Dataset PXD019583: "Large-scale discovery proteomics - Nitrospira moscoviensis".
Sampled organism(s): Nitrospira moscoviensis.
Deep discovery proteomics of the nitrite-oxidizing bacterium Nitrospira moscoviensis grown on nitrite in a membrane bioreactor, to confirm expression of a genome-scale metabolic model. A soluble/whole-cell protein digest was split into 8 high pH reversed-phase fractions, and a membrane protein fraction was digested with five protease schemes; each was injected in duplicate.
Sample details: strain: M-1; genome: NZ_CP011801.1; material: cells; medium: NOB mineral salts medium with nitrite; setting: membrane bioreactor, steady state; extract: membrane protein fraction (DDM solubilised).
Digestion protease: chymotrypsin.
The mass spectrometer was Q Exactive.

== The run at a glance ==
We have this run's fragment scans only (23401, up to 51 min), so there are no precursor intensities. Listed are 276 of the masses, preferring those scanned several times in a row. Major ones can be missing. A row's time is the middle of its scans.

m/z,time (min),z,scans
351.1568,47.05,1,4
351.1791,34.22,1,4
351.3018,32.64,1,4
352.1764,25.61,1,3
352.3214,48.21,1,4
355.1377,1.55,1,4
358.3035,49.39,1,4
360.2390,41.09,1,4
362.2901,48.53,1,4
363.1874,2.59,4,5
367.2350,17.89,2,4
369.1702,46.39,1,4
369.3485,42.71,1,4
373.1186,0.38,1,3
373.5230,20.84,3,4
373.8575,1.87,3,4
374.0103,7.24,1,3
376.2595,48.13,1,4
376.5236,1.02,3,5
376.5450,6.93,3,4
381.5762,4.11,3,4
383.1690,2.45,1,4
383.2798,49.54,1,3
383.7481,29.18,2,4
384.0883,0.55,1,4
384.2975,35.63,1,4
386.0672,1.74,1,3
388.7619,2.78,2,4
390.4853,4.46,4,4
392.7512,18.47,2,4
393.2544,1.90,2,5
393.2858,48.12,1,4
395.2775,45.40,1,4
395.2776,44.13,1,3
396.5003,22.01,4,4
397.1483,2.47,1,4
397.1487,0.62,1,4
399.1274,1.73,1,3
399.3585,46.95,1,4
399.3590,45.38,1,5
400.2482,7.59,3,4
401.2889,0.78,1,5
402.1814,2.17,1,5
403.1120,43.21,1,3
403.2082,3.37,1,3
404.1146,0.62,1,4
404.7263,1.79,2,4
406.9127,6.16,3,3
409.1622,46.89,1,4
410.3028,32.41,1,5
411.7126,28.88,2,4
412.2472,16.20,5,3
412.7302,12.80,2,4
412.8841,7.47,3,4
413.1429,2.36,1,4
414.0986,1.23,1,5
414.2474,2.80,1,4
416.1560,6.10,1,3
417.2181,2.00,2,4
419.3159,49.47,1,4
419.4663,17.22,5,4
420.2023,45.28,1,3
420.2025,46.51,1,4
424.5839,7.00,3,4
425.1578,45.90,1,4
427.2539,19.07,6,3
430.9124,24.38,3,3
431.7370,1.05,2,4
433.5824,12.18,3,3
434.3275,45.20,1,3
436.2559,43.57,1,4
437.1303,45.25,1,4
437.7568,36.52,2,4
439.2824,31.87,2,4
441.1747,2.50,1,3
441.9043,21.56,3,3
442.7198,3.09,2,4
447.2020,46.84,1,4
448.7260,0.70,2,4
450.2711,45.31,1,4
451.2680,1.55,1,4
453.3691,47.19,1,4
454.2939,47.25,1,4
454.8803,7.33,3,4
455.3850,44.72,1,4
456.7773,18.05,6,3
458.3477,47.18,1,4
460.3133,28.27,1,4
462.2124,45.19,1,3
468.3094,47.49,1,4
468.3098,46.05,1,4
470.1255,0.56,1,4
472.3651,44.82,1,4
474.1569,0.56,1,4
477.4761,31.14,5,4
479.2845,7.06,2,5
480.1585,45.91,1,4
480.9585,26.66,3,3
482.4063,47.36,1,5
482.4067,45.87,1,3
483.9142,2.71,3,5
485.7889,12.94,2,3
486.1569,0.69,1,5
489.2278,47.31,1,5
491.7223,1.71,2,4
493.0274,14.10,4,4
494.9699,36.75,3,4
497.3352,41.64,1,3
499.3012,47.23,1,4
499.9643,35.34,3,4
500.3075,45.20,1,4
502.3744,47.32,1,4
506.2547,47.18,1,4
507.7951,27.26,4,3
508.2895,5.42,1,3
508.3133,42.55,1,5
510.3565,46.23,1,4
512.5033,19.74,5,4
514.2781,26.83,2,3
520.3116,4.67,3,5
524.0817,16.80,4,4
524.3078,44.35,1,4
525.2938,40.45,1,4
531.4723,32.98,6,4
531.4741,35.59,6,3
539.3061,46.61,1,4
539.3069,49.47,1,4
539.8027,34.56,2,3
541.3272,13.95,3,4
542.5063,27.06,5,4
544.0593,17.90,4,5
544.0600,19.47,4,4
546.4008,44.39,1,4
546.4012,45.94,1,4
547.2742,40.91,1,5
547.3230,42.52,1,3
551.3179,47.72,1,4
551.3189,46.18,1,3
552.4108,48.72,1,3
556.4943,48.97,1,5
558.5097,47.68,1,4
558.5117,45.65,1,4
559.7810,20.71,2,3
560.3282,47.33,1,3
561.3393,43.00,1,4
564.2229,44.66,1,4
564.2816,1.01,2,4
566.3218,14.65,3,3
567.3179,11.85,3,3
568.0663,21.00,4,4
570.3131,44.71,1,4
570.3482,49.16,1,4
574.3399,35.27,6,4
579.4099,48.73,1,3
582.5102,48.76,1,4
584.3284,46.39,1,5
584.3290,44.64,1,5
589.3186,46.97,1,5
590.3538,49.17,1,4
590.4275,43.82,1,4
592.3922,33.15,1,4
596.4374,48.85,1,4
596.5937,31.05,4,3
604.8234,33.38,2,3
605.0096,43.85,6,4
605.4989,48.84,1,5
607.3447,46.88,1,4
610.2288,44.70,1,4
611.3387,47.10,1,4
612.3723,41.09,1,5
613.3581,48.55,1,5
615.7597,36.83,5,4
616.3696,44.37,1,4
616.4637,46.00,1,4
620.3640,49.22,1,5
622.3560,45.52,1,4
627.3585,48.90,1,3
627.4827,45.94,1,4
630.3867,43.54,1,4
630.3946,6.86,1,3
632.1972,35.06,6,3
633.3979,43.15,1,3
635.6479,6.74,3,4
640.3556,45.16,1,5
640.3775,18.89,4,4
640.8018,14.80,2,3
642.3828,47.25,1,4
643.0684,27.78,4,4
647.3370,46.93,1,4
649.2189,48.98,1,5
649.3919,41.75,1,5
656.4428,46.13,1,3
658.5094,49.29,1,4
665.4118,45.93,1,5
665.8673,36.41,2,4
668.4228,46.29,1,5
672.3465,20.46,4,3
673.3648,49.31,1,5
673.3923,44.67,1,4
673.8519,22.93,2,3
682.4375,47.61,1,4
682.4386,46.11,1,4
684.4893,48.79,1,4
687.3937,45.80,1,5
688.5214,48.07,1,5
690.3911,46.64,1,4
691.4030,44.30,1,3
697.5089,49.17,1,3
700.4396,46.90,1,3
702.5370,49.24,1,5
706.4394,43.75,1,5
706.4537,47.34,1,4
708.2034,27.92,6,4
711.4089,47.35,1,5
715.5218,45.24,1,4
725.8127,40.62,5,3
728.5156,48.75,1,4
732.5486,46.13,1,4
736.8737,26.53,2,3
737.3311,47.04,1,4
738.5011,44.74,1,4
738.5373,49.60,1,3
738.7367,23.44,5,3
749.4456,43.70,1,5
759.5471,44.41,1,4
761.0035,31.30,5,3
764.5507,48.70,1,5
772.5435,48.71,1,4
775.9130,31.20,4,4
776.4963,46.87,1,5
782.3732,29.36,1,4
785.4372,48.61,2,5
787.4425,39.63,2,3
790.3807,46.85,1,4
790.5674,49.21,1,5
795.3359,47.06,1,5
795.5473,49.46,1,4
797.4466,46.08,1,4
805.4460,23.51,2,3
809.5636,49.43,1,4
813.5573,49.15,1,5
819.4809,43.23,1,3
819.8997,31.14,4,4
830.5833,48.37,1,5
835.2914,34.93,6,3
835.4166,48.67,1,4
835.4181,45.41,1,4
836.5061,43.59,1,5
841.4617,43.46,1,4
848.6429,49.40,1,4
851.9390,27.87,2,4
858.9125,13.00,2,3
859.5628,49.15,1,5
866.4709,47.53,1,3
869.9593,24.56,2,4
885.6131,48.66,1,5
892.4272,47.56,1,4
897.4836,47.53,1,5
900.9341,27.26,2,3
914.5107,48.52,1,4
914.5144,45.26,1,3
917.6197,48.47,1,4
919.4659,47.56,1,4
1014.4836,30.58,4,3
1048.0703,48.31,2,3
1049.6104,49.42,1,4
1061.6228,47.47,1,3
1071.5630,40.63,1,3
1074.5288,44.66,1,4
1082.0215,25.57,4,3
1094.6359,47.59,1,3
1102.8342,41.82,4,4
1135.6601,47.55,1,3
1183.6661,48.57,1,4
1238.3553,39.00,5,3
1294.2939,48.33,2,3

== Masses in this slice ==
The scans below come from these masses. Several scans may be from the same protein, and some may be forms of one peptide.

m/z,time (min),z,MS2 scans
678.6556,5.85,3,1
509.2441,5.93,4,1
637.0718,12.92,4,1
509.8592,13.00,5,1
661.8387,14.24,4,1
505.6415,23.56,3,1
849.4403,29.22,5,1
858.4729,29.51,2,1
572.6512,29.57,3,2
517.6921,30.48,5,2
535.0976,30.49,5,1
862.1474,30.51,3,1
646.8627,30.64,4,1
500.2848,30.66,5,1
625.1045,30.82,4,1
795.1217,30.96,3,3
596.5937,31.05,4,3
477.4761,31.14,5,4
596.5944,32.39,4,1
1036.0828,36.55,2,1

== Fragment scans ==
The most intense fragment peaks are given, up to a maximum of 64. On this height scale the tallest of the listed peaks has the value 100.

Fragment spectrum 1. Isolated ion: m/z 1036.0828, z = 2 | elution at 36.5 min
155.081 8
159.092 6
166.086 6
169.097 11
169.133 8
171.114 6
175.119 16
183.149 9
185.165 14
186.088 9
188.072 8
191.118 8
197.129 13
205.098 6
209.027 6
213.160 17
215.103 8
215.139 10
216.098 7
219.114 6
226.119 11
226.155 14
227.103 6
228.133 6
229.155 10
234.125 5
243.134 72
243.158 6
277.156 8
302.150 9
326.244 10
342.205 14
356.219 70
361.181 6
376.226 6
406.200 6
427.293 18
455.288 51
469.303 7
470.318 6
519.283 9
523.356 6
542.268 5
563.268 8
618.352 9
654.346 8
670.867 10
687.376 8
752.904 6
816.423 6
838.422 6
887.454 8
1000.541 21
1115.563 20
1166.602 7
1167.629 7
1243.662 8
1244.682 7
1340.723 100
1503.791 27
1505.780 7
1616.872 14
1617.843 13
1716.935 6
Assigned peaks: 175.119 = y1 | 185.165 = int. IV-CO | 186.088 = int. NA | 213.160 = int. IV | 215.139 = a2 | 226.155 = int. PK | 243.134 = b2 | 277.156 = int. LY | 326.244 = int. IVL | 342.205 = int. EIV | 356.219 = b3 | 361.181 = y3 | 376.226 = int. VLY | 427.293 = a4 | 455.288 = b4 | 654.346 = int. PKDLAE | 670.867 = y12^2 | 687.376 = y6 | 816.423 = y7 | 887.454 = y8 | 1000.541 = y9 | 1115.563 = y10 | 1243.662 = y11 | 1340.723 = y12 | 1503.791 = y13 | 1616.872 = y14
Proposed peptides:
* IEIVLYPKDLAEIVNADR (confidence 0.99)
Protein: OmpA-like domain-containing protein (NITMOv2_2507, A0A0K2GD97)

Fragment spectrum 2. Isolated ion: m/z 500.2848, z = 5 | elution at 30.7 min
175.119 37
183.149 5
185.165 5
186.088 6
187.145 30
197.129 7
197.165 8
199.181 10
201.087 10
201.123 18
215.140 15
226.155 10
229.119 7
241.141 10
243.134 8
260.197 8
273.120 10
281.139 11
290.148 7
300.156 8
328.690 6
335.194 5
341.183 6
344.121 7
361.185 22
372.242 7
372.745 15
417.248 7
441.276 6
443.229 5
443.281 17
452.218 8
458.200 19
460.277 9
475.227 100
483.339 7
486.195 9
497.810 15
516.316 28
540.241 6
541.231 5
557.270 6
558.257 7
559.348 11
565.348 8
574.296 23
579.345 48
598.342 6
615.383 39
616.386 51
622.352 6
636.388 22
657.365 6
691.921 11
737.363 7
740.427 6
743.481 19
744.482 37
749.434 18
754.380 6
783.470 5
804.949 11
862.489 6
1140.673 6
Assigned peaks: 175.119 = y1 | 273.120 = y2-NH3 | 290.148 = y2 | 300.156 = int. DLA | 335.194 = b5^2 | 341.183 = int. PKD | 361.185 = y3 | 441.276 = b7^2 | 458.200 = y4-NH3 | 475.227 = y4 | 497.810 = b8^2 | 557.270 = y5-NH3 | 574.296 = y5 | 579.345 = b9^2 | 691.921 = b11^2 | 740.427 = b12-H2O^2 | 749.434 = b12^2
Proposed peptides:
* NRRIEIVLYPKDLAEIVNADR (confidence 0.99)
Protein: OmpA-like domain-containing protein (NITMOv2_2507, A0A0K2GD97)

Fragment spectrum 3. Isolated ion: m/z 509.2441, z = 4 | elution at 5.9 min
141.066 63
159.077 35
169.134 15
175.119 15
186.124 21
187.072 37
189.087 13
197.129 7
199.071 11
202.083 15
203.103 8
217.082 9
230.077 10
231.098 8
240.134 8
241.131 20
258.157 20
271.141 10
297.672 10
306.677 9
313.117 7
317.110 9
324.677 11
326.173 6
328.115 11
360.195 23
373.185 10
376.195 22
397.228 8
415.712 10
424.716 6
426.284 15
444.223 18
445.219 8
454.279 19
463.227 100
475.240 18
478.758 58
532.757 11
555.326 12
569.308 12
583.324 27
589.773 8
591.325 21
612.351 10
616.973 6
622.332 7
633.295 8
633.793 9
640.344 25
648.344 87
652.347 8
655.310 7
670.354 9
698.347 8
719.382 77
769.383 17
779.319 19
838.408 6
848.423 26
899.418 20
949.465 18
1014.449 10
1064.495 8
Assigned peaks: 159.077 = a2 | 169.134 = int. PV-CO | 175.119 = y1 | 186.124 = int. GK | 187.072 = b2 | 189.087 = int. DT-CO | 197.129 = int. PV | 199.071 = int. DT-H2O | 202.083 = int. SN | 203.103 = int. TE-CO | 217.082 = int. DT | 230.077 = int. ND | 231.098 = int. TE | 258.157 = int. TR | 271.141 = b5^2 | 317.110 = int. SND | 324.677 = y6^2 | 326.173 = int. PVE | 360.195 = y7^2 | 373.185 = int. DTR | 376.195 = y3 | 415.712 = y8-H2O^2 | 424.716 = y8^2 | 444.223 = b4 | 445.219 = y4-H2O | 454.279 = int. TRPV | 463.227 = y4 | 475.240 = y9^2 | 532.757 = y10^2 | 589.773 = y11^2 | 591.325 = y5 | 612.351 = a6 | 622.332 = b6-H2O | 633.295 = y12^2 | 633.793 = y12^2+i | 640.344 = b6 | 648.344 = y6 | 719.382 = y7 | 769.383 = b7 | 838.408 = b8-H2O | 848.423 = y8 | 949.465 = y9 | 1064.495 = y10
Proposed peptides:
* ADTRPVESNDTEAGKSSNR (confidence 0.99)
Protein: OmpA-like domain-containing protein (NITMOv2_2507, A0A0K2GD97)

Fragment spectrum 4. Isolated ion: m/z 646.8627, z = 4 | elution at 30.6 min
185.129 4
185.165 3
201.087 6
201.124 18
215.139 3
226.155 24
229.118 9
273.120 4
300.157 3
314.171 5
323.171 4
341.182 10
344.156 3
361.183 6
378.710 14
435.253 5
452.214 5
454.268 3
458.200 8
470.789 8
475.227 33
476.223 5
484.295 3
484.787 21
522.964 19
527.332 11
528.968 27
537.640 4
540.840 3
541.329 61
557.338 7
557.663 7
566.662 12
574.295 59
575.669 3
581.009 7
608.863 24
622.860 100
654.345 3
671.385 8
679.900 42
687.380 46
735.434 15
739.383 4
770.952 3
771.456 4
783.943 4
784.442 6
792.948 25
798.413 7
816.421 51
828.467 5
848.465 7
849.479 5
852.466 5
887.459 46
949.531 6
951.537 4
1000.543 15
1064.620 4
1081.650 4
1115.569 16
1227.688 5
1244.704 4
Against scan 2, the neutral mass is about 87.03 Da heavier. Recurring here: that scan's y3, y4 and y5. Shifted by that mass, divided by the ion's charge: that scan's b5^2 to 378.710 (b6^2 here), b7^2 to 484.787 (b8^2 here), b8^2 to 541.329 (b9^2 here), b9^2 to 622.860 (b10^2 here), b11^2 to 735.434 (b12^2 here).
Assigned peaks: 185.129 = int. LA | 201.087 = int. AE | 201.124 = int. DL-CO | 226.155 = int. PK | 229.118 = int. DL | 273.120 = y2-NH3 | 300.157 = int. DLA | 314.171 = int. LAE | 341.182 = int. PKD | 344.156 = y3-NH3 | 361.183 = y3 | 378.710 = b6^2 | 435.253 = b7^2 | 454.268 = int. PKDL | 458.200 = y4-NH3 | 475.227 = y4 | 484.787 = b8^2 | 528.968 = b13^3 | 541.329 = b9^2 | 566.662 = b14^3 | 574.295 = y5 | 622.860 = b10^2 | 654.345 = int. PKDLAE | 671.385 = b11^2 | 687.380 = y6 | 735.434 = b12^2 | 739.383 = b6-NH3 | 783.943 = b13-H2O^2 | 784.442 = b13-NH3^2 | 792.948 = b13^2 | 798.413 = y7-H2O | 816.421 = y7 | 852.466 = b7-NH3 | 887.459 = y8 | 949.531 = b16^2 | 951.537 = b8-NH3 | 1000.543 = y9 | 1064.620 = b9-NH3 | 1081.650 = b9 | 1115.569 = y10 | 1227.688 = b10-NH3 | 1244.704 = b10
Proposed peptides:
* SNRRIEIVLYPKDLAEIVNADR (confidence 0.99)
Protein: OmpA-like domain-containing protein (NITMOv2_2507, A0A0K2GD97)

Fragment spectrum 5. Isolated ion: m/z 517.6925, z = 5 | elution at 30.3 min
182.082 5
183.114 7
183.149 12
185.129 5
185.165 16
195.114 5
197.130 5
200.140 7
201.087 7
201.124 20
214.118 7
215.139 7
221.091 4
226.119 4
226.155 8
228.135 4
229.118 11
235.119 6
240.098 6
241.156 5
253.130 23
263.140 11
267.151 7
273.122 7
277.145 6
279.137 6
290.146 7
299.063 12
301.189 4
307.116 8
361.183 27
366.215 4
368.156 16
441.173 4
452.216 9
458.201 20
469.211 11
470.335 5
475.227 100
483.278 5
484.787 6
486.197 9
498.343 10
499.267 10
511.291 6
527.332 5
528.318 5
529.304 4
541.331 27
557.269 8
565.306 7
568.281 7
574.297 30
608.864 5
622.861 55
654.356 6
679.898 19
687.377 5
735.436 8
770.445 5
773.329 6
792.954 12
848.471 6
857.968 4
Same neutral mass as scan 4, in a different charge state and at about the same time. The peaks in common include that scan's b9^2, b10^2, b12^2, b13^2, y3, y4, y5 and y6.
Assigned peaks: 185.129 = int. LA | 201.087 = int. AE | 201.124 = int. DL-CO | 214.118 = int. VN | 226.155 = int. PK | 229.118 = int. DL | 273.122 = y2-NH3 | 279.137 = y5-NH3^2 | 290.146 = y2 | 361.183 = y3 | 458.201 = y4-NH3 | 475.227 = y4 | 484.787 = b8^2 | 541.331 = b9^2 | 557.269 = y5-NH3 | 574.297 = y5 | 622.861 = b10^2 | 687.377 = y6 | 735.436 = b12^2 | 792.954 = b13^2
Proposed peptides:
* SNRRIEIVLYPKDLAEIVNADR (confidence 0.90)
Protein: OmpA-like domain-containing protein (NITMOv2_2507, A0A0K2GD97)

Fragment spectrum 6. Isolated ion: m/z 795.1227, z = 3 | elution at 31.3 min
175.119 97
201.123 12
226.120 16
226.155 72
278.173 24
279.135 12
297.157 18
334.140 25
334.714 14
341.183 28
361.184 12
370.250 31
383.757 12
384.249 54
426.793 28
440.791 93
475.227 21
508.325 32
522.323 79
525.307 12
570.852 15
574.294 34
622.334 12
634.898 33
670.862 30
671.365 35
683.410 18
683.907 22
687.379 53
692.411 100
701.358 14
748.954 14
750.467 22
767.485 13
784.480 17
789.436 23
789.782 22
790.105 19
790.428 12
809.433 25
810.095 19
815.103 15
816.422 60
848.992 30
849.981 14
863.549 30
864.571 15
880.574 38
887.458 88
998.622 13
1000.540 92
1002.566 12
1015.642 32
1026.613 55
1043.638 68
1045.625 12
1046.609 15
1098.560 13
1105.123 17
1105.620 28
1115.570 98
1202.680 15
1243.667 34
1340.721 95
Against scan 2, the neutral mass is about 114.04 Da lighter. The peaks in common include that scan's y1, y3, y4 and y5. Moved by the same mass, divided by the ion's charge: scan 2's b5^2 to 278.173 (b4^2 here), b7^2 to 384.249 (b6^2 here), b8^2 to 440.791 (b7^2 here), b9^2 to 522.323 (b8^2 here), b11^2 to 634.898 (b10^2 here).
Assigned peaks: 175.119 = y1 | 226.155 = int. PK | 278.173 = b4^2 | 279.135 = y5-NH3^2 | 334.714 = b5^2 | 341.183 = int. PKD | 361.184 = y3 | 384.249 = b6^2 | 440.791 = b7^2 | 475.227 = y4 | 522.323 = b8^2 | 525.307 = int. PKDLA | 570.852 = b9^2 | 574.294 = y5 | 622.334 = y11^2 | 634.898 = b10^2 | 670.862 = y12^2 | 671.365 = y12^2+i | 683.410 = b11-H2O^2 | 683.907 = b11-H2O^2+i | 687.379 = y6 | 692.411 = b11^2 | 748.954 = b12^2 | 750.467 = b6-NH3 | 767.485 = b6 | 816.422 = y7 | 848.992 = b14^2 | 863.549 = b7-NH3 | 880.574 = b7 | 887.458 = y8 | 1000.540 = y9 | 1015.642 = a8 | 1026.613 = b8-NH3 | 1043.638 = b8 | 1105.123 = b19^2 | 1105.620 = y19-NH3^2 | 1115.570 = y10 | 1243.667 = y11 | 1340.721 = y12
Proposed peptides:
* RRIEIVLYPKDLAEIVNADR (confidence 0.99)
Protein: OmpA-like domain-containing protein (NITMOv2_2507, A0A0K2GD97)

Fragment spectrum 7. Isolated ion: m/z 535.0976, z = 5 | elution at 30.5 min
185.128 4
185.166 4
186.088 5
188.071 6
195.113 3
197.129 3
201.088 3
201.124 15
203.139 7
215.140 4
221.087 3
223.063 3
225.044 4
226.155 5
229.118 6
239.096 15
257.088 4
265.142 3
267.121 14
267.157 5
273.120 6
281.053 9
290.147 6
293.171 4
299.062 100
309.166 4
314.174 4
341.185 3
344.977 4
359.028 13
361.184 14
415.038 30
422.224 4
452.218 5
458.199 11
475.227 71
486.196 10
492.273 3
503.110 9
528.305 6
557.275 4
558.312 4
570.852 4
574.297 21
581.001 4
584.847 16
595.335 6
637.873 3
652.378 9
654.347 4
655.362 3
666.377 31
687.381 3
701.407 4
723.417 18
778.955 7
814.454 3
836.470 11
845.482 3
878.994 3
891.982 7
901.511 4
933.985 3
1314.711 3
Compared with scan 5, this peptide measures about 87.03 Da heavier. Recurring here: that scan's y2, y3, y4, y5 and y6. Shifted by that mass, divided by the ion's charge: that scan's b8^2 to 528.305 (b9^2 here), b9^2 to 584.847 (b10^2 here), b10^2 to 666.377 (b11^2 here), b12^2 to 778.955 (b13^2 here), b13^2 to 836.470 (b14^2 here).
Assigned peaks: 273.120 = y2-NH3 | 290.147 = y2 | 314.174 = int. LAE | 341.185 = int. PKD | 361.184 = y3 | 422.224 = b7^2 | 458.199 = y4-NH3 | 475.227 = y4 | 528.305 = b9^2 | 557.275 = y5-NH3 | 574.297 = y5 | 584.847 = b10^2 | 654.347 = int. PKDLAE | 666.377 = b11^2 | 687.381 = y6 | 778.955 = b13^2 | 836.470 = b14^2 | 1314.711 = b11-NH3
Proposed peptides:
* SSNRRIEIVLYPKDLAEIVNADR (confidence 0.99)
Protein: OmpA-like domain-containing protein (NITMOv2_2507, A0A0K2GD97)

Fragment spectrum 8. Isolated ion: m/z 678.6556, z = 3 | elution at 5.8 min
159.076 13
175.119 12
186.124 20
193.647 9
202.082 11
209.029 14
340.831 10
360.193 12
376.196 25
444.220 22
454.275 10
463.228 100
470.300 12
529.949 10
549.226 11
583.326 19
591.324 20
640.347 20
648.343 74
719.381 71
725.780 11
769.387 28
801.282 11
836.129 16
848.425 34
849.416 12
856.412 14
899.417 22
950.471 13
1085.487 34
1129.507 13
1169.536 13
The same neutral mass as scan 3, at another charge and at about the same time. The peaks in common include that scan's y1, y3, y4, y5, y6, y7, y7^2 and y8.
Assigned peaks: 159.076 = a2 | 175.119 = y1 | 186.124 = int. GK | 202.082 = int. SN | 360.193 = y7^2 | 376.196 = y3 | 444.220 = b4 | 454.275 = int. TRPV | 463.228 = y4 | 591.324 = y5 | 640.347 = b6 | 648.343 = y6 | 719.381 = y7 | 769.387 = b7 | 848.425 = y8 | 856.412 = b8 | 1085.487 = b10
Proposed peptides:
* ADTRPVESNDTEAGKSSNR (confidence 0.99)
Protein: OmpA-like domain-containing protein (NITMOv2_2507, A0A0K2GD97)

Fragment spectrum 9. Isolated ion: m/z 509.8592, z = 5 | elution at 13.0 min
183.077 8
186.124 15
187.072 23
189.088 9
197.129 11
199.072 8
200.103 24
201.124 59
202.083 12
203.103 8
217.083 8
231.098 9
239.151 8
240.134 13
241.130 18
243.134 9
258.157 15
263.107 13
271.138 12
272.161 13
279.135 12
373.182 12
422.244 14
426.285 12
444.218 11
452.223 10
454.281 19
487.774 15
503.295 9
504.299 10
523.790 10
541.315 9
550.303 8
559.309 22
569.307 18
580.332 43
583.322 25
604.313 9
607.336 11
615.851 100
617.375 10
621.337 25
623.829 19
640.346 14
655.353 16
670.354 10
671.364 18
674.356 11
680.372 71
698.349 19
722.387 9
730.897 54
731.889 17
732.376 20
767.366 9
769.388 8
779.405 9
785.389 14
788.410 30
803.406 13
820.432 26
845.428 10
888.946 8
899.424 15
Against scan 3, the neutral mass is about 511.31 Da heavier. The peaks in common include scan 3's b2, b4, b5^2, b6 and b7. Moved by the same mass, divided by the ion's charge: scan 3's y6^2 to 580.332 (y10^2 here), y7^2 to 615.851 (y11^2 here), y8^2 to 680.372 (y12^2 here), y9^2 to 730.897 (y13^2 here), y10^2 to 788.410 (y14^2 here).
Assigned peaks: 186.124 = int. GK | 187.072 = b2 | 189.088 = int. DT-CO | 197.129 = int. PV | 199.072 = int. DT-H2O | 202.083 = int. SN | 203.103 = int. TE-CO | 217.083 = int. DT | 231.098 = int. TE | 243.134 = y2-H2O | 258.157 = int. TR | 271.138 = b5^2 | 373.182 = int. DTR | 444.218 = b4 | 454.281 = int. TRPV | 487.774 = y8^2 | 580.332 = y10^2 | 607.336 = y11-NH3^2 | 615.851 = y11^2 | 640.346 = b6 | 671.364 = y12-H2O^2 | 680.372 = y12^2 | 722.387 = y13-NH3^2 | 730.897 = y13^2 | 769.388 = b7 | 779.405 = y14-H2O^2 | 788.410 = y14^2 | 845.428 = y15^2 | 888.946 = y16^2
Proposed peptides:
* ADTRPVESNDTEAGKSSNRRIEI (confidence 0.99)
Protein: OmpA-like domain-containing protein (NITMOv2_2507, A0A0K2GD97)

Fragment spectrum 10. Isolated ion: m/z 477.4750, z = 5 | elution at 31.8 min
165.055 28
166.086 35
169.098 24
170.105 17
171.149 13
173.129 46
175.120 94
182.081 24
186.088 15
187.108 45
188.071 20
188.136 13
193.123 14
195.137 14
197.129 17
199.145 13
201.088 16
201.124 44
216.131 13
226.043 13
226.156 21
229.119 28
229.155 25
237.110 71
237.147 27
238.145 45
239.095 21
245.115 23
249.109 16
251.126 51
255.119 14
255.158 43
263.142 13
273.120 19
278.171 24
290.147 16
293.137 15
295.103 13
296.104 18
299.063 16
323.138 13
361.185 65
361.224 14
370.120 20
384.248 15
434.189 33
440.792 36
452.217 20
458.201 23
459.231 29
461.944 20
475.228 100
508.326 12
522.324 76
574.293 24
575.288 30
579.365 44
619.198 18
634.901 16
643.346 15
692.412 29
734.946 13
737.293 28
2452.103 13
The same neutral mass as scan 6, in a different charge state and at about the same time. Recurring here: that scan's b7^2, b8^2, b10^2, b11^2, y1, y3, y4 and y5.
Assigned peaks: 175.120 = y1 | 273.120 = y2-NH3 | 278.171 = b4^2 | 290.147 = y2 | 361.185 = y3 | 384.248 = b6^2 | 440.792 = b7^2 | 458.201 = y4-NH3 | 461.944 = b11^3 | 475.228 = y4 | 522.324 = b8^2 | 574.293 = y5 | 634.901 = b10^2 | 692.412 = b11^2
Proposed peptides:
* RRIEIVLYPKDLAEIVNADR (confidence 0.99)
Protein: OmpA-like domain-containing protein (NITMOv2_2507, A0A0K2GD97)

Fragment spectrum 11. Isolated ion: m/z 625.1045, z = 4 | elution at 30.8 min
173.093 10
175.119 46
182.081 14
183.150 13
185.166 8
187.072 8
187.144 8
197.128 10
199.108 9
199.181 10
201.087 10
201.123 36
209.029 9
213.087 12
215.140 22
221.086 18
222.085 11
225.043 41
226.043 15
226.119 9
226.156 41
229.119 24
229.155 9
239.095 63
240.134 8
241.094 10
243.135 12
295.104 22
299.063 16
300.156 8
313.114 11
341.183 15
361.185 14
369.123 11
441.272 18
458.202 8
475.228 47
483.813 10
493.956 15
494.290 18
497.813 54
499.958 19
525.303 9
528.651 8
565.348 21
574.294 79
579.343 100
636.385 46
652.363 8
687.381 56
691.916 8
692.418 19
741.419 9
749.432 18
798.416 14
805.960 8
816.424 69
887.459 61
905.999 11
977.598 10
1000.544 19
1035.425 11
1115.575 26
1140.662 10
The same neutral mass as scan 2, at another charge and at about the same time. Recurring here: that scan's b8^2, b9^2, b11^2, b12^2, y1, y3, y4 and y5.
Assigned peaks: 173.093 = int. AE-CO | 175.119 = y1 | 187.072 = int. AD | 201.087 = int. AE | 201.123 = int. DL-CO | 215.140 = int. IE-CO | 226.156 = int. PK | 229.119 = int. DL | 243.135 = int. IE | 300.156 = int. DLA | 341.183 = int. PKD | 361.185 = y3 | 441.272 = b7^2 | 458.202 = y4-NH3 | 475.228 = y4 | 497.813 = b8^2 | 499.958 = b12^3 | 525.303 = int. PKDLA | 574.294 = y5 | 579.343 = b9^2 | 652.363 = b5-NH3 | 687.381 = y6 | 691.916 = b11^2 | 749.432 = b12^2 | 798.416 = y7-H2O | 816.424 = y7 | 887.459 = y8 | 977.598 = b8-NH3 | 1000.544 = y9 | 1115.575 = y10 | 1140.662 = b9-NH3
Proposed peptides:
* NRRIEIVLYPKDLAEIVNADR (confidence 0.99)
Protein: OmpA-like domain-containing protein (NITMOv2_2507, A0A0K2GD97)

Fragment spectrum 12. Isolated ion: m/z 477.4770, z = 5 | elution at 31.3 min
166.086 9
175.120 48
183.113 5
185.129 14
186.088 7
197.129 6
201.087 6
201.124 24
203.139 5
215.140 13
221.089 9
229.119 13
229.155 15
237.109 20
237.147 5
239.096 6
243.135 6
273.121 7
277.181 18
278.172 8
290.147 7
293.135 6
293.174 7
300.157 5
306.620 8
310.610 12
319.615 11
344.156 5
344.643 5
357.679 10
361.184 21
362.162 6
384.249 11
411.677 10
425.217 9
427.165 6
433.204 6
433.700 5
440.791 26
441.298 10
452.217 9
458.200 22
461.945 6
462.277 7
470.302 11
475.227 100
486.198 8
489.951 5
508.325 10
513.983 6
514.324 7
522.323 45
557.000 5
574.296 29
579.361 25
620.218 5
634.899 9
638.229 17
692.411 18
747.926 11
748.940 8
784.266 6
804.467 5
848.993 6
Same neutral mass as scan 6, at another charge and at about the same time. Recurring here: that scan's b8^2, b10^2, b11^2, b14^2, y1, y3, y4 and y5.
Assigned peaks: 175.120 = y1 | 185.129 = int. LA | 186.088 = int. NA | 201.087 = int. AE | 201.124 = int. DL-CO | 215.140 = int. IE-CO | 229.119 = int. DL | 243.135 = int. IE | 273.121 = y2-NH3 | 278.172 = b4^2 | 290.147 = y2 | 300.157 = int. DLA | 344.156 = y3-NH3 | 361.184 = y3 | 384.249 = b6^2 | 440.791 = b7^2 | 458.200 = y4-NH3 | 461.945 = b11^3 | 462.277 = b11^3+i | 475.227 = y4 | 522.323 = b8^2 | 574.296 = y5 | 634.899 = b10^2 | 692.411 = b11^2 | 848.993 = b14^2
Proposed peptides:
* RRIEIVLYPKDLAEIVNADR (confidence 0.99)
Protein: OmpA-like domain-containing protein (NITMOv2_2507, A0A0K2GD97)

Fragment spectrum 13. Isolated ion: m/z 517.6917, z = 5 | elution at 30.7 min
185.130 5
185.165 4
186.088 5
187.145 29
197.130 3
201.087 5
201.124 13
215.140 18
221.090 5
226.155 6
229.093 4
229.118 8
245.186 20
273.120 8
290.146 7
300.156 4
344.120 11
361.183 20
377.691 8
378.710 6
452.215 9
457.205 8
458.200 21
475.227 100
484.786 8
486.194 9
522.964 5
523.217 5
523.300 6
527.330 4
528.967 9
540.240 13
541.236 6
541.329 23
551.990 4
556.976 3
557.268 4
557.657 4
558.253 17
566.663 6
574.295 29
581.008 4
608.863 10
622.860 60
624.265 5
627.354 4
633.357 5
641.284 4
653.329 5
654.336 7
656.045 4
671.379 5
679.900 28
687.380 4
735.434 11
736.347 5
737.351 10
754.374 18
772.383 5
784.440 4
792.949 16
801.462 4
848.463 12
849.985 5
The same neutral mass as scan 4, in a different charge state and at about the same time. The peaks in common include scan 4's b12^2, b13^2, b13^3, b14^3, y3, y4, y5 and y6.
Assigned peaks: 185.130 = int. LA | 186.088 = int. NA | 201.087 = int. AE | 201.124 = int. DL-CO | 226.155 = int. PK | 229.118 = int. DL | 273.120 = y2-NH3 | 290.146 = y2 | 300.156 = int. DLA | 361.183 = y3 | 378.710 = b6^2 | 458.200 = y4-NH3 | 475.227 = y4 | 484.786 = b8^2 | 528.967 = b13^3 | 541.329 = b9^2 | 557.268 = y5-NH3 | 566.663 = b14^3 | 574.295 = y5 | 622.860 = b10^2 | 633.357 = b16^3 | 687.380 = y6 | 735.434 = b12^2 | 784.440 = b13-NH3^2 | 792.949 = b13^2
Proposed peptides:
* SNRRIEIVLYPKDLAEIVNADR (confidence 0.99)
Protein: OmpA-like domain-containing protein (NITMOv2_2507, A0A0K2GD97)

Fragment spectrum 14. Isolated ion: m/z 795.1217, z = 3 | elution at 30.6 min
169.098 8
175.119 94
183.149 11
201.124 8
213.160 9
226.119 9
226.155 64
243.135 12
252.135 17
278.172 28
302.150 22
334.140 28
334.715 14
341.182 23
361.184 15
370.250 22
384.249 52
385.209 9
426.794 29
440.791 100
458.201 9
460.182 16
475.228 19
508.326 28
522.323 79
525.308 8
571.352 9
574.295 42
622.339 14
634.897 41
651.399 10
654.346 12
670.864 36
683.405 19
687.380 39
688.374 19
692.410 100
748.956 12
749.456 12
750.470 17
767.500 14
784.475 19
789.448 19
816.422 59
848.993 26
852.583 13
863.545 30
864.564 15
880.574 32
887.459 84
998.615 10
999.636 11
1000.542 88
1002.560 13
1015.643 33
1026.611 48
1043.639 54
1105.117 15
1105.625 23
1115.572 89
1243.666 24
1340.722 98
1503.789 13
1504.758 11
The same precursor as scan 6. Recurring here: scan 6's y7, y8, y9, y10, y11, y11^2, y12 and y12^2.
Assigned peaks: 175.119 = y1 | 213.160 = int. IV | 226.155 = int. PK | 243.135 = int. IE | 278.172 = b4^2 | 334.715 = b5^2 | 341.182 = int. PKD | 361.184 = y3 | 384.249 = b6^2 | 440.791 = b7^2 | 458.201 = y4-NH3 | 475.228 = y4 | 522.323 = b8^2 | 525.308 = int. PKDLA | 574.295 = y5 | 622.339 = y11^2 | 634.897 = b10^2 | 651.399 = b5-NH3 | 654.346 = int. PKDLAE | 670.864 = y12^2 | 683.405 = b11-H2O^2 | 687.380 = y6 | 692.410 = b11^2 | 748.956 = b12^2 | 749.456 = b12^2+i | 750.470 = b6-NH3 | 784.475 = b13^2 | 789.448 = parent-NH3^3 | 816.422 = y7 | 848.993 = b14^2 | 852.583 = a7 | 863.545 = b7-NH3 | 880.574 = b7 | 887.459 = y8 | 1000.542 = y9 | 1015.643 = a8 | 1026.611 = b8-NH3 | 1043.639 = b8 | 1105.117 = b19^2 | 1105.625 = y19-NH3^2 | 1115.572 = y10 | 1243.666 = y11 | 1340.722 = y12 | 1503.789 = y13
Proposed peptides:
* RRIEIVLYPKDLAEIVNADR (confidence 0.99)
Protein: OmpA-like domain-containing protein (NITMOv2_2507, A0A0K2GD97)

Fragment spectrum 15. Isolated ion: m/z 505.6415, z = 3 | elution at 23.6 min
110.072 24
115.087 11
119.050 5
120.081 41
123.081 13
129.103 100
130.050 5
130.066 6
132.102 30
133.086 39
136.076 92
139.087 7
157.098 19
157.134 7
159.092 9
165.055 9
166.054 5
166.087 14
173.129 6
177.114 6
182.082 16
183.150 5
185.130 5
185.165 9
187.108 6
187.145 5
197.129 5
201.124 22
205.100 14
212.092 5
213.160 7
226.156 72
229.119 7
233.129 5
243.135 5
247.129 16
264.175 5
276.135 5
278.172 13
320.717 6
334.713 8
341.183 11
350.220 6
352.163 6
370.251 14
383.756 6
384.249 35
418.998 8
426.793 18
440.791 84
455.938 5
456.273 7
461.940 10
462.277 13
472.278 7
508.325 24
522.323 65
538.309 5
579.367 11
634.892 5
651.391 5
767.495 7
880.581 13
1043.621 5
Compared with scan 10, the neutral mass is about 868.44 Da lighter. Recurring here: that scan's b4^2, b6^2, b7^2, b8^2 and b10^2.
Assigned peaks: 132.102 = y1 | 136.076 = imm(Y) | 229.119 = y2-H2O | 247.129 = y2 | 278.172 = b4^2 | 334.713 = b5^2 | 341.183 = int. PKD | 384.249 = b6^2 | 440.791 = b7^2 | 472.278 = y4 | 522.323 = b8^2 | 538.309 = b4-NH3 | 634.892 = b10^2 | 651.391 = b5-NH3 | 767.495 = b6 | 880.581 = b7
Proposed peptides:
* RRIEIVLYPKDL (confidence 0.99)
Protein: OmpA-like domain-containing protein (NITMOv2_2507, A0A0K2GD97)

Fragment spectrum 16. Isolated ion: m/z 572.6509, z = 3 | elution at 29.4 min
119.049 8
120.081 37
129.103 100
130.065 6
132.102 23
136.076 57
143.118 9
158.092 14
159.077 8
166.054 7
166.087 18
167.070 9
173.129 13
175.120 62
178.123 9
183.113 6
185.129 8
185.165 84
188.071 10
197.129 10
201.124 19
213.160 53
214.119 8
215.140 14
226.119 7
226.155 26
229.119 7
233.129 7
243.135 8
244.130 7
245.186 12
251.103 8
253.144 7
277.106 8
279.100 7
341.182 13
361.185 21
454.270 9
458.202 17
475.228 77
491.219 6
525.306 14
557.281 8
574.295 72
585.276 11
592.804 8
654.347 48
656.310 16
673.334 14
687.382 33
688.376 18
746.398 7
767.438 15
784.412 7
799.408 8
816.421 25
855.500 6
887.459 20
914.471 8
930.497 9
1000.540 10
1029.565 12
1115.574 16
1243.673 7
Against scan 1, this peptide measures about 355.22 Da lighter. Shared peaks include that scan's y1, y3, y6, y7, y8, y9, y10 and y11.
Assigned peaks: 136.076 = imm(Y) | 158.092 = y1-NH3 | 175.120 = y1 | 185.129 = int. LA | 185.165 = a2 | 201.124 = int. DL-CO | 213.160 = b2 | 214.119 = int. VN | 215.140 = int. EI-CO | 226.155 = int. PK | 229.119 = int. DL | 243.135 = int. EI | 244.130 = int. KD | 341.182 = int. PKD | 361.185 = y3 | 454.270 = int. PKDL | 458.202 = y4-NH3 | 475.228 = y4 | 525.306 = int. PKDLA | 574.295 = y5 | 654.347 = int. PKDLAE | 687.382 = y6 | 816.421 = y7 | 887.459 = y8 | 1000.540 = y9 | 1029.565 = b9 | 1115.574 = y10 | 1243.673 = y11
Proposed peptides:
* VLYPKDLAEIVNADR (confidence 0.99)
Protein: OmpA-like domain-containing protein (NITMOv2_2507, A0A0K2GD97)

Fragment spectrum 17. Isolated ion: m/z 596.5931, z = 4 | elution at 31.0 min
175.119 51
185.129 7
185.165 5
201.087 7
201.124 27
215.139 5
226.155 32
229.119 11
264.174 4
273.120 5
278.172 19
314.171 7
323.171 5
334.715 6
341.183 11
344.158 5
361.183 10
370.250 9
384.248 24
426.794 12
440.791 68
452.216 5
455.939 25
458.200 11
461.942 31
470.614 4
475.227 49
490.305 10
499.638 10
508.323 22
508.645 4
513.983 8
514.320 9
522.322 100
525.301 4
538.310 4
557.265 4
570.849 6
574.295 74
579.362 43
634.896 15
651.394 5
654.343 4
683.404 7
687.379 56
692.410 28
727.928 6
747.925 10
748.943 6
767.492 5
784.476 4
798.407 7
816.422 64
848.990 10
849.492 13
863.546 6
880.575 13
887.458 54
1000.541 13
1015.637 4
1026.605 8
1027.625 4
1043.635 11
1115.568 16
The same neutral mass as scan 14, in a different charge state and at about the same time. Recurring here: that scan's y3, y4, y5, y6, y7, y8, y9 and y10.
Assigned peaks: 175.119 = y1 | 185.129 = int. LA | 201.087 = int. AE | 201.124 = int. DL-CO | 226.155 = int. PK | 229.119 = int. DL | 273.120 = y2-NH3 | 278.172 = b4^2 | 314.171 = int. LAE | 334.715 = b5^2 | 341.183 = int. PKD | 344.158 = y3-NH3 | 361.183 = y3 | 384.248 = b6^2 | 440.791 = b7^2 | 458.200 = y4-NH3 | 461.942 = b11^3 | 475.227 = y4 | 499.638 = b12^3 | 522.322 = b8^2 | 525.301 = int. PKDLA | 538.310 = b4-NH3 | 557.265 = y5-NH3 | 570.849 = b9^2 | 574.295 = y5 | 634.896 = b10^2 | 651.394 = b5-NH3 | 654.343 = int. PKDLAE | 683.404 = b11-H2O^2 | 687.379 = y6 | 692.410 = b11^2 | 767.492 = b6 | 784.476 = b13^2 | 798.407 = y7-H2O | 816.422 = y7 | 848.990 = b14^2 | 849.492 = b14^2+i | 863.546 = b7-NH3 | 880.575 = b7 | 887.458 = y8 | 1000.541 = y9 | 1015.637 = a8 | 1026.605 = b8-NH3 | 1043.635 = b8 | 1115.568 = y10
Proposed peptides:
* RRIEIVLYPKDLAEIVNADR (confidence 0.99)
Protein: OmpA-like domain-containing protein (NITMOv2_2507, A0A0K2GD97)

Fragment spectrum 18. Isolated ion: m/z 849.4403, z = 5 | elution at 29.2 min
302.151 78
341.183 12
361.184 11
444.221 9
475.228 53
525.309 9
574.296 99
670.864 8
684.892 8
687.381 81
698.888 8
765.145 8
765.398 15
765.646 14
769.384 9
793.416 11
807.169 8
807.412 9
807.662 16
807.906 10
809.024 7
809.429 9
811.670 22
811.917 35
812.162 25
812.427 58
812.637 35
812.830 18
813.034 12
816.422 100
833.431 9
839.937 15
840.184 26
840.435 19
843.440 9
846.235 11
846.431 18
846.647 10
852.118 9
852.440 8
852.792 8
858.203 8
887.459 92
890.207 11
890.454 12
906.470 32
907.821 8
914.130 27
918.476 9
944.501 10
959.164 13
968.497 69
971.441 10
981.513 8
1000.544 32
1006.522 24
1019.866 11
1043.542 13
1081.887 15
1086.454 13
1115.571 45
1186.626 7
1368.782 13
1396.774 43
Against scan 7, this peptide measures about 1571.71 Da heavier. Recurring here: that scan's y3, y4, y5 and y6.
Assigned peaks: 341.183 = int. PKD | 361.184 = y3 | 444.221 = b4 | 475.228 = y4 | 574.296 = y5 | 670.864 = y12^2 | 687.381 = y6 | 769.384 = b7 | 816.422 = y7 | 887.459 = y8 | 914.130 = b25^3 | 968.497 = b26^3 | 971.441 = b9 | 1000.544 = y9 | 1043.542 = b28^3 | 1081.887 = b29^3 | 1115.571 = y10
Proposed peptides:
* ADTRPVESN[Deamidated]DTEAGKSSNRRIEIVLYPKDLAEIVNADR (confidence 0.80)
Protein: OmpA-like domain-containing protein (NITMOv2_2507, A0A0K2GD97), if the peptide is right

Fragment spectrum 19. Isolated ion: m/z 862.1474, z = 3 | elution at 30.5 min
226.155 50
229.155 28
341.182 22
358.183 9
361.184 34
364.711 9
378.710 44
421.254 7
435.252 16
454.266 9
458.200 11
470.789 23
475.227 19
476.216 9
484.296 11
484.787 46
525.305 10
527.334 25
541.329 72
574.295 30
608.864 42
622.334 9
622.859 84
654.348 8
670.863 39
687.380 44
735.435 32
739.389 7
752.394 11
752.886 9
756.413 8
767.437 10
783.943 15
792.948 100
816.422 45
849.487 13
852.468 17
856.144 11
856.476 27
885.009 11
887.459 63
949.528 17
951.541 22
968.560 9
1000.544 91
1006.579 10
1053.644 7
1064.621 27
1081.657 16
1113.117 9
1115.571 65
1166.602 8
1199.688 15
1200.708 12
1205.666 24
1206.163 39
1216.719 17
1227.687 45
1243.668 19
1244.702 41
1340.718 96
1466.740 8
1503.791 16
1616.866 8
Same neutral mass as scan 4, in a different charge state and at about the same time. The peaks in common include that scan's y3, y4, y5, y6, y7, y8, y9 and y10.
Assigned peaks: 226.155 = int. PK | 341.182 = int. PKD | 358.183 = b3 | 361.184 = y3 | 378.710 = b6^2 | 435.252 = b7^2 | 454.266 = int. PKDL | 458.200 = y4-NH3 | 475.227 = y4 | 484.787 = b8^2 | 525.305 = int. PKDLA | 541.329 = b9^2 | 574.295 = y5 | 622.334 = y11^2 | 622.859 = b10^2 | 654.348 = int. PKDLAE | 670.863 = y12^2 | 687.380 = y6 | 735.435 = b12^2 | 739.389 = b6-NH3 | 752.394 = y13^2 | 756.413 = b6 | 783.943 = b13-H2O^2 | 792.948 = b13^2 | 816.422 = y7 | 849.487 = b14^2 | 852.468 = b7-NH3 | 856.144 = parent-H2O^3 | 856.476 = parent-NH3^3 | 885.009 = b15^2 | 887.459 = y8 | 949.528 = b16^2 | 951.541 = b8-NH3 | 968.560 = b8 | 1000.544 = y9 | 1064.621 = b9-NH3 | 1081.657 = b9 | 1115.571 = y10 | 1205.666 = b21^2 | 1206.163 = b21^2+i | 1216.719 = a10 | 1227.687 = b10-NH3 | 1243.668 = y11 | 1244.702 = b10 | 1340.718 = y12 | 1503.791 = y13 | 1616.866 = y14
Proposed peptides:
* SNRRIEIVLYPKDLAEIVNADR (confidence 0.99)
Protein: OmpA-like domain-containing protein (NITMOv2_2507, A0A0K2GD97)

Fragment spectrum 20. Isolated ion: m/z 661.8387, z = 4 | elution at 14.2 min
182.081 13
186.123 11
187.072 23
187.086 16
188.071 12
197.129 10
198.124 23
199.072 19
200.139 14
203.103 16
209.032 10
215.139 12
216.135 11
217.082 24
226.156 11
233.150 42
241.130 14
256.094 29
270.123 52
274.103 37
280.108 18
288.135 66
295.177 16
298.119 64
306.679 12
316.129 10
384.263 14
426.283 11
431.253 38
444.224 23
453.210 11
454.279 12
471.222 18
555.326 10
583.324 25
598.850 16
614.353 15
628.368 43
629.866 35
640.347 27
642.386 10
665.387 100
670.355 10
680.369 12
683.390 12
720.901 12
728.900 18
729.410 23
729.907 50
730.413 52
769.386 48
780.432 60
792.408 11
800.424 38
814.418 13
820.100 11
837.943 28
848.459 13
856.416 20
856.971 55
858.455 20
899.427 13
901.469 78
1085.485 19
Relative to scan 9, this peptide measures about 99.07 Da heavier. Recurring here: that scan's b2, b4, b6 and b7. Moved by the same mass, divided by the ion's charge: scan 9's y10^2 to 629.866 (y11^2 here), y11^2 to 665.387 (y12^2 here), y12^2 to 729.907 (y13^2 here), y13^2 to 780.432 (y14^2 here), y14^2 to 837.943 (y15^2 here).
Assigned peaks: 187.072 = b2 | 444.224 = b4 | 454.279 = int. TRPV | 629.866 = y11^2 | 640.347 = b6 | 665.387 = y12^2 | 720.901 = y13-H2O^2 | 729.907 = y13^2 | 730.413 = y13^2+i | 769.386 = b7 | 780.432 = y14^2 | 820.100 = y22^3 | 837.943 = y15^2 | 856.416 = b8 | 1085.485 = b10
Proposed peptides:
* ADTRPVESNDTEAGKSSNRRIEIV (confidence 0.90)
Protein: OmpA-like domain-containing protein (NITMOv2_2507, A0A0K2GD97)

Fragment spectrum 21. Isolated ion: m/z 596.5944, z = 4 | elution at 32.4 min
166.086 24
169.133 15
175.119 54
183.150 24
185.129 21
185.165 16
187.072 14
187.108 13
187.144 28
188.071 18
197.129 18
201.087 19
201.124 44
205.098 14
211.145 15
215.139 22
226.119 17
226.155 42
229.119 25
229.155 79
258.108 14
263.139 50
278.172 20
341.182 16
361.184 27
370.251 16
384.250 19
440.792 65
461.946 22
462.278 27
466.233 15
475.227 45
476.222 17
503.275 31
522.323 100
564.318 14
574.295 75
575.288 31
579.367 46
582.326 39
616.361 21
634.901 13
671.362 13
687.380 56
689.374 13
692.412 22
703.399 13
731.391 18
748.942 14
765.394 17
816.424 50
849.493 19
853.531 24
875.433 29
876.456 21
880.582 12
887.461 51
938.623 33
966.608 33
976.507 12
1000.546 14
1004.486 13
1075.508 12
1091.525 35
Same neutral mass as scan 12, in a different charge state. Shared peaks include that scan's b8^2, b10^2, b11^2, b11^3, y1, y3, y4 and y5.
Assigned peaks: 175.119 = y1 | 278.172 = b4^2 | 341.182 = int. PKD | 361.184 = y3 | 384.250 = b6^2 | 440.792 = b7^2 | 461.946 = b11^3 | 462.278 = b11^3+i | 475.227 = y4 | 522.323 = b8^2 | 574.295 = y5 | 634.901 = b10^2 | 687.380 = y6 | 692.412 = b11^2 | 816.424 = y7 | 880.582 = b7 | 887.461 = y8 | 1000.546 = y9
Proposed peptides:
* RRIEIVLYPKDLAEIVNADR (confidence 0.99)
Protein: OmpA-like domain-containing protein (NITMOv2_2507, A0A0K2GD97)

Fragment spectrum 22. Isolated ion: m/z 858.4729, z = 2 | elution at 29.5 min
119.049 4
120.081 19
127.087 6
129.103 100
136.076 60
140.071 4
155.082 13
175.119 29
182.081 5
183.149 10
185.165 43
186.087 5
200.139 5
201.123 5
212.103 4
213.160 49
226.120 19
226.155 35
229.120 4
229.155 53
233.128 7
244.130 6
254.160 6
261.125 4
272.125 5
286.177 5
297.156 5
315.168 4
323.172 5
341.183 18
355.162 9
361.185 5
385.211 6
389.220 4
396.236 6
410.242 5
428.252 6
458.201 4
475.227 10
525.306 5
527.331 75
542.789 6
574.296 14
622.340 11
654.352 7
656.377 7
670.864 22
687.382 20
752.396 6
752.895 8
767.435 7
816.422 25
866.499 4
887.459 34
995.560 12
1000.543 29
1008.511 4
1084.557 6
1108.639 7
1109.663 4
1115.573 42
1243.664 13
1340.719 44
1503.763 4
Same neutral mass as scan 16, in a different charge state and at about the same time. Shared peaks include that scan's y4, y5, y6, y7, y8, y9, y10 and y11.
Assigned peaks: 136.076 = imm(Y) | 175.119 = y1 | 185.165 = a2 | 186.087 = int. NA | 201.123 = int. DL-CO | 213.160 = b2 | 226.155 = int. PK | 229.120 = int. DL | 233.128 = int. YP-CO | 244.130 = int. KD | 261.125 = int. YP | 341.183 = int. PKD | 361.185 = y3 | 389.220 = int. YPK | 428.252 = int. KDLA | 458.201 = y4-NH3 | 475.227 = y4 | 525.306 = int. PKDLA | 574.296 = y5 | 622.340 = y11^2 | 654.352 = int. PKDLAE | 670.864 = y12^2 | 687.382 = y6 | 752.396 = y13^2 | 752.895 = y13^2+i | 816.422 = y7 | 887.459 = y8 | 1000.543 = y9 | 1115.573 = y10 | 1243.664 = y11 | 1340.719 = y12
Proposed peptides:
* VLYPKDLAEIVNADR (confidence 0.99)
Protein: OmpA-like domain-containing protein (NITMOv2_2507, A0A0K2GD97)

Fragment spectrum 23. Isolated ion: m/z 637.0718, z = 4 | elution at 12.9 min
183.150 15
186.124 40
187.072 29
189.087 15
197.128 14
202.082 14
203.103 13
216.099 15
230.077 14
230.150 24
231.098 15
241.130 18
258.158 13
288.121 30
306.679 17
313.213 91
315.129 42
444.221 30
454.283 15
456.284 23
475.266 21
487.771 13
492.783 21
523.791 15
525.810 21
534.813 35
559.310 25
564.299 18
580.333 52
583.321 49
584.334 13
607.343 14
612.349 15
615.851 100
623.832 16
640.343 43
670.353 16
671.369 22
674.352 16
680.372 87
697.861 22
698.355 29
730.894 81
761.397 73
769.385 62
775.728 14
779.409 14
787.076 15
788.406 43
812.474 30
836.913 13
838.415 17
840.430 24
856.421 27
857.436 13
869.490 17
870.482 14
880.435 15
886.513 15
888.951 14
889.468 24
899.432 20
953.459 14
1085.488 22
Same neutral mass as scan 9, in a different charge state and at about the same time. Shared peaks include scan 9's b7, y8^2, y10^2, y11^2, y12^2, y13^2, y14^2 and y16^2.
Assigned peaks: 186.124 = int. GK | 187.072 = b2 | 197.128 = int. PV | 202.082 = int. SN | 203.103 = int. TE-CO | 230.077 = int. ND | 231.098 = int. TE | 258.158 = int. TR | 288.121 = b3 | 444.221 = b4 | 487.771 = y8^2 | 580.333 = y10^2 | 607.343 = y11-NH3^2 | 612.349 = a6 | 615.851 = y11^2 | 640.343 = b6 | 671.369 = y12-H2O^2 | 680.372 = y12^2 | 730.894 = y13^2 | 769.385 = b7 | 779.409 = y14-H2O^2 | 787.076 = y21^3 | 788.406 = y14^2 | 836.913 = y15-NH3^2 | 838.415 = b8-H2O | 856.421 = b8 | 869.490 = y7-H2O | 870.482 = y7-NH3 | 880.435 = y16-NH3^2 | 888.951 = y16^2 | 953.459 = y17^2 | 1085.488 = b10
Proposed peptides:
* ADTRPVESNDTEAGKSSNRRIEI (confidence 0.99)
Protein: OmpA-like domain-containing protein (NITMOv2_2507, A0A0K2GD97)

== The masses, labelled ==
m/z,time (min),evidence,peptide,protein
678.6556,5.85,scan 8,ADTRPVESNDTEAGKSSNR,OmpA-like domain-containing protein (A0A0K2GD97)
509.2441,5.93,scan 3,ADTRPVESNDTEAGKSSNR,OmpA-like domain-containing protein (A0A0K2GD97)
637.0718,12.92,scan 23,ADTRPVESNDTEAGKSSNRRIEI,OmpA-like domain-containing protein (A0A0K2GD97)
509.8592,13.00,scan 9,ADTRPVESNDTEAGKSSNRRIEI,OmpA-like domain-containing protein (A0A0K2GD97)
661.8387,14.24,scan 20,ADTRPVESNDTEAGKSSNRRIEIV,OmpA-like domain-containing protein (A0A0K2GD97)
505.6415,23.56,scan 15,RRIEIVLYPKDL,OmpA-like domain-containing protein (A0A0K2GD97)
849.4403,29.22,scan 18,ADTRPVESN[Deamidated]DTEAGKSSNRRIEIVLYPKDLAEIVNADR (uncertain),"OmpA-like domain-containing protein (A0A0K2GD97), if the peptide is right"
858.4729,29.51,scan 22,VLYPKDLAEIVNADR,OmpA-like domain-containing protein (A0A0K2GD97)
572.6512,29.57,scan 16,VLYPKDLAEIVNADR,OmpA-like domain-containing protein (A0A0K2GD97)
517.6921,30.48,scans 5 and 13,SNRRIEIVLYPKDLAEIVNADR,OmpA-like domain-containing protein (A0A0K2GD97)
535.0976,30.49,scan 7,SSNRRIEIVLYPKDLAEIVNADR,OmpA-like domain-containing protein (A0A0K2GD97)
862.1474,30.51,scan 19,SNRRIEIVLYPKDLAEIVNADR,OmpA-like domain-containing protein (A0A0K2GD97)
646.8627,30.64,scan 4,SNRRIEIVLYPKDLAEIVNADR,OmpA-like domain-containing protein (A0A0K2GD97)
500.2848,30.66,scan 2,NRRIEIVLYPKDLAEIVNADR,OmpA-like domain-containing protein (A0A0K2GD97)
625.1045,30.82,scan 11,NRRIEIVLYPKDLAEIVNADR,OmpA-like domain-containing protein (A0A0K2GD97)
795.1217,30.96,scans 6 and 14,RRIEIVLYPKDLAEIVNADR,OmpA-like domain-containing protein (A0A0K2GD97)
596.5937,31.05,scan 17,RRIEIVLYPKDLAEIVNADR,OmpA-like domain-containing protein (A0A0K2GD97)
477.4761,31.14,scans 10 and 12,RRIEIVLYPKDLAEIVNADR,OmpA-like domain-containing protein (A0A0K2GD97)
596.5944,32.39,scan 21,RRIEIVLYPKDLAEIVNADR,OmpA-like domain-containing protein (A0A0K2GD97)
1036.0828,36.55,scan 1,IEIVLYPKDLAEIVNADR,OmpA-like domain-containing protein (A0A0K2GD97)

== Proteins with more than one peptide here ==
- Scans 1, 2, 3, 4, 5, 6, 7, 8, 9, 10, 11, 12, 13, 14, 15, 16, 17, 19, 20, 21, 22 and 23: 10 peptides of OmpA-like domain-containing protein (NITMOv2_2507, A0A0K2GD97). These scans cover residues 476-513 of its 513 residues. Scan 18 may belong here too.